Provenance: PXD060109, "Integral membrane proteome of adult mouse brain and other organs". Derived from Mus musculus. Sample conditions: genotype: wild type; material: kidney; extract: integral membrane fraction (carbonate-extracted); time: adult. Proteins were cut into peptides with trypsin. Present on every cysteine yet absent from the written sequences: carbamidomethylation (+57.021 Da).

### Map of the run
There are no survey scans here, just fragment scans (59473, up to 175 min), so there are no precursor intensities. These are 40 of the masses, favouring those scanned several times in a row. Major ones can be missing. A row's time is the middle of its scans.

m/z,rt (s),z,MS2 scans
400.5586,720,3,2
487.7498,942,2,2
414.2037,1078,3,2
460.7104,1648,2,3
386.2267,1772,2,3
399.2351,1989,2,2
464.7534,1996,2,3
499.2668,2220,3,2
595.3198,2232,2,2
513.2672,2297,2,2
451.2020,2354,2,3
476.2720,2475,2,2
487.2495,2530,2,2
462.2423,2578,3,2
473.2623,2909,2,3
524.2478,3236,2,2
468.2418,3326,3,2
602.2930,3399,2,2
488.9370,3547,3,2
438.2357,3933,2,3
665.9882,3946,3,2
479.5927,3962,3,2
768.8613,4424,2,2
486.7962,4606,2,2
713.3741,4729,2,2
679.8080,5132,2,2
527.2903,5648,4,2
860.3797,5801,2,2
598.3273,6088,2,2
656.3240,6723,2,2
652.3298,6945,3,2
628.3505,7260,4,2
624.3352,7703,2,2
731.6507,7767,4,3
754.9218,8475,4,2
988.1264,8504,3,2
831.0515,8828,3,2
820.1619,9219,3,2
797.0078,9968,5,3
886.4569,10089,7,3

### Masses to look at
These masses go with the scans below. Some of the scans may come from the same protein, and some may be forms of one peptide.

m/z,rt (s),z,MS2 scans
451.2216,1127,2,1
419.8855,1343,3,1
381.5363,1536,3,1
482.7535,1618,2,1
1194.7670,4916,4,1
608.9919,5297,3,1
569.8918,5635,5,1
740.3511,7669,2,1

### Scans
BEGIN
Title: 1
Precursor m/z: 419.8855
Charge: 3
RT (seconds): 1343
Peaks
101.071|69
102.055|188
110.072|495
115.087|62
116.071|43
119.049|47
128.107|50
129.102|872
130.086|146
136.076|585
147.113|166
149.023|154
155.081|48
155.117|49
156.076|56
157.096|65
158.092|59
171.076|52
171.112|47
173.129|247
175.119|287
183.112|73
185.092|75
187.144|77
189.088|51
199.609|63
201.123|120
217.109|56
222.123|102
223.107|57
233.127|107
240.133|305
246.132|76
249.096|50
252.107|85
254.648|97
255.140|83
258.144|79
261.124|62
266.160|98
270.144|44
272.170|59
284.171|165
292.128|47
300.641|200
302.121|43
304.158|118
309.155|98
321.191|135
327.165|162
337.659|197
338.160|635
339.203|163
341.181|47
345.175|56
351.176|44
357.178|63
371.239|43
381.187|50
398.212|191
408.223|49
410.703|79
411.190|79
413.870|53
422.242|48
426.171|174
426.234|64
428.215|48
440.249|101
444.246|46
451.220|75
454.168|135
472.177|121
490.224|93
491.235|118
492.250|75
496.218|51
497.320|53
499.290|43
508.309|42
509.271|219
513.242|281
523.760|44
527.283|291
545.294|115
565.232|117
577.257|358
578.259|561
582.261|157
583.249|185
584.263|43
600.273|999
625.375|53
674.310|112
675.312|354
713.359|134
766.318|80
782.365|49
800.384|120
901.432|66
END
Possible peptides:
1. EKVTSLSDNHK, 99%
From: m-AAA protease-interacting protein 1, mitochondrial (Maip1, Q8BHE8)
What each peak is:
600.27 y5
129.10 y1-H2O
110.07 immonium H
240.13 b2-H2O
527.28 b5-H2O
513.24 y4
300.64 y5++
398.21 y3
102.06 a1
583.25 y5-NH3
147.11 y1
284.17 y2
339.20 b3-H2O
582.26 y5-H2O
130.09 y1-NH3
454.17 int SDNH
713.36 y6
800.38 y7
545.29 b5
440.25 b4-H2O
266.16 y2-H2O
258.14 b2
451.22 y8++
492.25 y9-NH3++
901.43 y8
357.18 y6++
199.61 y3++
496.22 y4-NH3
381.19 y3-NH3
782.37 y7-H2O
292.13 y5-NH3++

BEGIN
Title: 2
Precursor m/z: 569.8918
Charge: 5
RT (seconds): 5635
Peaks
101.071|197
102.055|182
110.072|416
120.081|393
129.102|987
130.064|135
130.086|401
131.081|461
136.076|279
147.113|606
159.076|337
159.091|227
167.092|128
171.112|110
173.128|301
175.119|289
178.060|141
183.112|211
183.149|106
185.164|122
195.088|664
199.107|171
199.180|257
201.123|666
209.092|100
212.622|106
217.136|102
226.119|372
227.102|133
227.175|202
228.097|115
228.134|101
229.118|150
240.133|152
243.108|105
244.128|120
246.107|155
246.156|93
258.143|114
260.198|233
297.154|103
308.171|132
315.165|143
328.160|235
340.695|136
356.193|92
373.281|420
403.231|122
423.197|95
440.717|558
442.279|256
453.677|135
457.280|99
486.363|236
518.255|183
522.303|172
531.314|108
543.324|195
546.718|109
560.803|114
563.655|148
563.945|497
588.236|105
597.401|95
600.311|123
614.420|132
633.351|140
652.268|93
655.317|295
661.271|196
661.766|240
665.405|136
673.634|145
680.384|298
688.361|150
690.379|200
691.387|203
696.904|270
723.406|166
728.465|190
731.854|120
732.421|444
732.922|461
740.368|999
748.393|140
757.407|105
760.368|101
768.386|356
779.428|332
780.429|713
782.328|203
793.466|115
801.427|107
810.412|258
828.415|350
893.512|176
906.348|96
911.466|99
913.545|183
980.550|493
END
Possible peptides:
1. GHIEDCGHWTQIEKPTEVNQILIK, 99%
From: Bifunctional epoxide hydrolase 2 (Ephx2, P34914)
What each peak is:
129.10 y1-H2O
195.09 b2
147.11 y1
373.28 y3
110.07 immonium H
130.09 y1-NH3
486.36 y4
260.20 y2
159.09 immonium W
782.33 b13++
101.07 immonium Q
661.27 b11++
728.47 y6
102.06 immonium E
673.63 b17+++
453.68 b8++
614.42 y5
308.17 b3
167.09 a2
546.72 b9++
588.24 b10-H2O++
906.35 b8
597.40 y5-NH3
652.27 b11-H2O++
356.19 int NQI
Likely interfering peptide: DKAGASLGTLLHTPGLR, charge 3, m/z 569.66; its peaks: y1 175.12, b2 244.13, b3 315.17, y4 442.28, y5 543.32, y6 680.38, y7 793.47

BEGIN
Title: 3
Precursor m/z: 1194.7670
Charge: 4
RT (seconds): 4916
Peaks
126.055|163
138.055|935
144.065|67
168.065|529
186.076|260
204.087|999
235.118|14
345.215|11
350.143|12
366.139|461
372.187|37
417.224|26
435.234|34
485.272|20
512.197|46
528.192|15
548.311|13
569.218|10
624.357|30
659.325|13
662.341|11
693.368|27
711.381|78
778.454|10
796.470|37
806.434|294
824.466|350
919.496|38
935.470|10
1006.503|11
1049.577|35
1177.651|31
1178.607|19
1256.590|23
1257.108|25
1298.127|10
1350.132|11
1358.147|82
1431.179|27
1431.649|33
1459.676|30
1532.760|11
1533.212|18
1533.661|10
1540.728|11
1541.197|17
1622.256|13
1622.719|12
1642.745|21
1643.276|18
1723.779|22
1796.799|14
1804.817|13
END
Possible peptides:
1. SHPIHSPVNWTSYASSVESTPTK plus an N-glycan near 2264 Da; its composition is open, 90%
From: Pantetheinase (Vnn1, Q9Z0K8)
What each peak is:
204.09 ox HexNAc
138.06 ox HexNAc fragment
168.07 ox HexNAc-2H2O
366.14 ox HexHexNAc
186.08 ox HexNAc-H2O
1358.15 Y1++
144.07 ox HexNAc fragment
512.20 ox HexHexNAcFuc
435.23 b4
1459.68 Y2++
1431.18 Y1+Fuc++
417.22 b4-H2O
1256.59 y12
528.19 ox Hex2HexNAc
235.12 int HP
659.33 b6
345.22 y3
1540.73 Y3++
662.34 y6
1006.50 y10
935.47 y9

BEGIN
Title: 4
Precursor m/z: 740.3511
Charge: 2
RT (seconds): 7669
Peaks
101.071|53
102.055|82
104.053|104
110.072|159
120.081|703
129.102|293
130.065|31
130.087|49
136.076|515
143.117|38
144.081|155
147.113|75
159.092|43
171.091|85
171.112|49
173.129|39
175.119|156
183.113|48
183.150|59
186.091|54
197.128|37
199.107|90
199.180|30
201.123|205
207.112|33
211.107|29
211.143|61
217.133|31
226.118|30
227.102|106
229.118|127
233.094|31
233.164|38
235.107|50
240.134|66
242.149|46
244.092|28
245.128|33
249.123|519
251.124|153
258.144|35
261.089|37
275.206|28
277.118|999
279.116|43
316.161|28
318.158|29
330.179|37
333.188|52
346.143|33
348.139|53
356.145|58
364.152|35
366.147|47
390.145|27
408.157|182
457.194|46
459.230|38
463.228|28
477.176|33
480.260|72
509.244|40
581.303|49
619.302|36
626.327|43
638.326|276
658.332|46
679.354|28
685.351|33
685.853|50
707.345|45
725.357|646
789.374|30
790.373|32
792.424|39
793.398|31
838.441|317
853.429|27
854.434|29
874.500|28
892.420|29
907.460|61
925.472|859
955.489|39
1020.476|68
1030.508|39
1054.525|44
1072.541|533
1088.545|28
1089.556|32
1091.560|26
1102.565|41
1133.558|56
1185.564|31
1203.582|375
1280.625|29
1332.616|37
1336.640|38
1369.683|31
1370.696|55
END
Possible peptides:
1. FEMFSLSGTFGTR, 99%
From: Pantetheinase (Vnn1, Q9Z0K8)
What each peak is:
277.12 b2
925.47 y9
120.08 immonium F
725.36 y7
1072.54 y10
249.12 a2
1203.58 y11
838.44 y8
638.33 y6
201.12 int SL
408.16 b3
175.12 y1
104.05 immonium M
102.06 immonium E
480.26 y4
240.13 int LSG-H2O
907.46 y9-H2O
348.14 int MFS-H2O
333.19 y3
235.11 int FS
581.30 y5
183.11 int SL-H2O
366.15 int MFS
707.35 y7-H2O
1054.53 y10-H2O
279.12 int MF
173.13 int SL-CO
1332.62 y12
261.09 int EM
258.14 int LSG
207.11 int FS-CO
233.09 int EM-CO
1185.56 y11-H2O
463.23 y4-NH3
316.16 y3-NH3
390.15 b3-H2O

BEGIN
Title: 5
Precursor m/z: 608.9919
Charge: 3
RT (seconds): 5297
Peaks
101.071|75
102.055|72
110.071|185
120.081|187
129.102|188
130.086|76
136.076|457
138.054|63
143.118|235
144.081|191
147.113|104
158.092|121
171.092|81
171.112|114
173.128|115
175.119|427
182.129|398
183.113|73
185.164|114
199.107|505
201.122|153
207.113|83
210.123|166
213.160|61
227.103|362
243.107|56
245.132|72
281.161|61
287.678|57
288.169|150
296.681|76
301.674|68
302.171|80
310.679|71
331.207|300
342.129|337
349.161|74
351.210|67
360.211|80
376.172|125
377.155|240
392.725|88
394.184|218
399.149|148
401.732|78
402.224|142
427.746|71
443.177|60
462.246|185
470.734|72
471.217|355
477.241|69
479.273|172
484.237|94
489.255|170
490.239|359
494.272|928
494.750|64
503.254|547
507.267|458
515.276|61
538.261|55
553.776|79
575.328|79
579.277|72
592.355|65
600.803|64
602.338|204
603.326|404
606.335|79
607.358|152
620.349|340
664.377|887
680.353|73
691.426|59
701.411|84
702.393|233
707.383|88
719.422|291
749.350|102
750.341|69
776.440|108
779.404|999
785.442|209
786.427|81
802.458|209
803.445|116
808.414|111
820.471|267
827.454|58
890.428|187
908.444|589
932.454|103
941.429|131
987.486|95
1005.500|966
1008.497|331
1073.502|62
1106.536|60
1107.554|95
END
Possible peptides:
1. QGAHIIVTPEDGIYGVR, 99%
From: Pantetheinase (Vnn1, Q9Z0K8)
What each peak is:
779.40 y7
1005.50 y9
494.27 y4
664.38 y6
908.44 y8
503.25 y9++
199.11 int TP
507.27 b5
136.08 immonium Y
175.12 y1
227.10 int PE
490.24 b5-NH3
620.35 b6
342.13 int PED
331.21 y3
719.42 b7
820.47 b8
377.16 b4-NH3
143.12 int GI-CO
702.39 b7-NH3
394.18 b4
802.46 b8-H2O
602.34 b6-H2O
890.43 y8-H2O
110.07 immonium H
479.27 a5
489.26 b5-H2O
201.12 int VT
607.36 y5
399.15 int PEDG
402.22 b8-NH3++
376.17 b4-H2O
158.09 a2
803.45 b8-NH3
173.13 int VT-CO
185.16 int IV-CO
171.11 int GI
987.49 y9-H2O
707.38 y13-H2O++
701.41 b7-H2O
360.21 b7++
553.78 y10++
401.73 b8-H2O++
101.07 a1
183.11 int VT-H2O
102.06 immonium E
245.13 b5-H2O++
310.68 b6++
477.24 y4-NH3
301.67 b6-H2O++
351.21 b7-H2O++
592.36 a6
600.80 b12-H2O++
213.16 int IV
515.28 b10-NH3++
443.18 int TPED
1106.54 y10
691.43 a7

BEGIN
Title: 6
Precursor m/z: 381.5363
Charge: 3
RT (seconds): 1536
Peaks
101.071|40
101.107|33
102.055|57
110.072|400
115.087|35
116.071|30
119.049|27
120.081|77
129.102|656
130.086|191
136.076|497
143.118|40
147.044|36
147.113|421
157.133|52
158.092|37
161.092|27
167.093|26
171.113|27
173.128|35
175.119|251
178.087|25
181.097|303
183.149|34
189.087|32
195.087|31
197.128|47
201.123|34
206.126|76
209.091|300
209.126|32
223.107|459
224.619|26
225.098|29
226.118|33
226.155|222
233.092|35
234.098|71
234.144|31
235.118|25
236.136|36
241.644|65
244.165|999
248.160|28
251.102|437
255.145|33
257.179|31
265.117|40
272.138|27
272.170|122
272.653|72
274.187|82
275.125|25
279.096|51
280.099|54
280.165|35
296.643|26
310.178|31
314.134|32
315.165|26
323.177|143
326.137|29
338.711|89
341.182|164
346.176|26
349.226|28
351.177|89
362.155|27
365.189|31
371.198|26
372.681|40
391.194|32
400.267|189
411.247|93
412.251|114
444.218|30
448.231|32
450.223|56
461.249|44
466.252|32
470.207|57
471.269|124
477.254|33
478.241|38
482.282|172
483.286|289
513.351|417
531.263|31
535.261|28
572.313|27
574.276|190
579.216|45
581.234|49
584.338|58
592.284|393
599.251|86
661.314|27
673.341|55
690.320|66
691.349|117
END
Possible peptides: no confident match

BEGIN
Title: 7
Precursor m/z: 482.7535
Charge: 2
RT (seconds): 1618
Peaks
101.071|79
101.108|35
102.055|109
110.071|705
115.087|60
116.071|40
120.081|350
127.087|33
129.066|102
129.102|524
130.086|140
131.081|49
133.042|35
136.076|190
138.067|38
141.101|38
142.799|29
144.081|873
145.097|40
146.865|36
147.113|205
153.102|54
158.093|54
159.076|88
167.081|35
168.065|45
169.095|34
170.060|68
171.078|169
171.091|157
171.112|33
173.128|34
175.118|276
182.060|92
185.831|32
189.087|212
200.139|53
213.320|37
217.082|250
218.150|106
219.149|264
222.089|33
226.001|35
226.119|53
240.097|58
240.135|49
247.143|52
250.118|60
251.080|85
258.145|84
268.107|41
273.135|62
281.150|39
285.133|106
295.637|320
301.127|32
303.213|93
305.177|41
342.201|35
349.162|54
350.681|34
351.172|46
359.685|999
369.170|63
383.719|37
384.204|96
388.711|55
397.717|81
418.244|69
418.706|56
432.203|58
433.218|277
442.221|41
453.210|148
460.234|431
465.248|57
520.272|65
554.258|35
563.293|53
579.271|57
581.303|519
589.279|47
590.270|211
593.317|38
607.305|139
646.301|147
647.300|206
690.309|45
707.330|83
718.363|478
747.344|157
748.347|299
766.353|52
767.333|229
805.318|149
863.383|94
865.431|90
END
Possible peptides:
1. VFHYDRK, 99%
From: Pantetheinase (Vnn1, Q9Z0K8)
What each peak is:
359.69 y5++
110.07 immonium H
129.10 y1-H2O
581.30 y4
718.36 y5
120.08 immonium F
433.22 y6++
219.15 a2
147.11 y1
136.08 immonium Y
130.09 y1-NH3
384.20 b3
303.21 y2
865.43 y6
418.24 y3
563.29 y4-H2O
247.14 b2
351.17 y5-NH3++
101.11 immonium K
350.68 y5-H2O++
Likely interfering peptide: TDTGEPMGR, charge 2, m/z 482.21; its peaks: y1 175.12, b2 217.08, y4 460.23, y5 589.28, y6 646.30, y7 747.34

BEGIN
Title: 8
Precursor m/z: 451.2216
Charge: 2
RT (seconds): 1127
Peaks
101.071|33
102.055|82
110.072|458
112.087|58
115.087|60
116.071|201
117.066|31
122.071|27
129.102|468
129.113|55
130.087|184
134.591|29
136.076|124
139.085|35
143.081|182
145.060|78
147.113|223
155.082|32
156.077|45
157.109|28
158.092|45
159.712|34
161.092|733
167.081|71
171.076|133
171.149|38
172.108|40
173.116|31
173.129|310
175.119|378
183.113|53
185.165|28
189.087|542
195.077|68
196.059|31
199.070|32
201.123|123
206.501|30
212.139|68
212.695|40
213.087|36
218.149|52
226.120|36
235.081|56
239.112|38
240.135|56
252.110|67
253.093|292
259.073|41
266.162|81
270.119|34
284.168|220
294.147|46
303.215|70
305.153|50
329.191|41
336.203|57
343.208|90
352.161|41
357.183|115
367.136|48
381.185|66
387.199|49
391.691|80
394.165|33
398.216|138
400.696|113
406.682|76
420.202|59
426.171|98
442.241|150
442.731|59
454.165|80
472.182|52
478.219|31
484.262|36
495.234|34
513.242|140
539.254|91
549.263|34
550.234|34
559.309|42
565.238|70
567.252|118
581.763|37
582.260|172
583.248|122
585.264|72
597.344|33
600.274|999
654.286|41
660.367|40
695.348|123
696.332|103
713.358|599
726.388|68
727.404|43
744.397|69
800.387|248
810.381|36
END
Compared with scan 1, the neutral mass is about 356.21 Da lighter. Recurring here: scan 1's y1, y2, y3, y4, y5, y6, y6++ and y7. Moved by the same mass: that scan's b5 to 189.09 (b2 here).
Possible peptides:
1. TSLSDNHK, 99%
From: m-AAA protease-interacting protein 1, mitochondrial (Maip1, Q8BHE8)
What each peak is:
600.27 y5
161.09 a2
713.36 y6
189.09 b2
129.10 y1-H2O
110.07 immonium H
173.13 int SL-CO
800.39 y7
147.11 y1
284.17 y2
130.09 y1-NH3
582.26 y5-H2O
513.24 y4
398.22 y3
171.08 b2-H2O
695.35 y6-H2O
201.12 int SL
583.25 y5-NH3
357.18 y6++
400.70 y7++
696.33 y6-NH3
266.16 y2-H2O
391.69 y7-H2O++
454.17 int SDNH
252.11 int NH
381.19 y3-NH3
183.11 int SL-H2O
367.14 int DNH
495.23 y4-H2O

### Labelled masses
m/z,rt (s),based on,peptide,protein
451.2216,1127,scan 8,TSLSDNHK,Maip1
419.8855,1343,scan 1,EKVTSLSDNHK,Maip1
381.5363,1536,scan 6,no label,-
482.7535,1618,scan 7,VFHYDRK,Vnn1
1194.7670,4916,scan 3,"SHPIHSPVNWTSYASSVESTPTK with an N-glycan of about 2264 Da, composition not settled",Vnn1
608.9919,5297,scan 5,QGAHIIVTPEDGIYGVR,Vnn1
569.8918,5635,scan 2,GHIEDCGHWTQIEKPTEVNQILIK,Ephx2
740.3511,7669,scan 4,FEMFSLSGTFGTR,Vnn1

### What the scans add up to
- Scans 1 and 8: 2 peptides of m-AAA protease-interacting protein 1, mitochondrial (Maip1, Q8BHE8). These scans cover residues 181-191 of its 291 residues.
- Scans 3, 4, 5 and 7: 4 peptides of Pantetheinase (Vnn1, Q9Z0K8). These scans cover residues 72-88, 289-295, 308-330 and 423-435 of its 512 residues.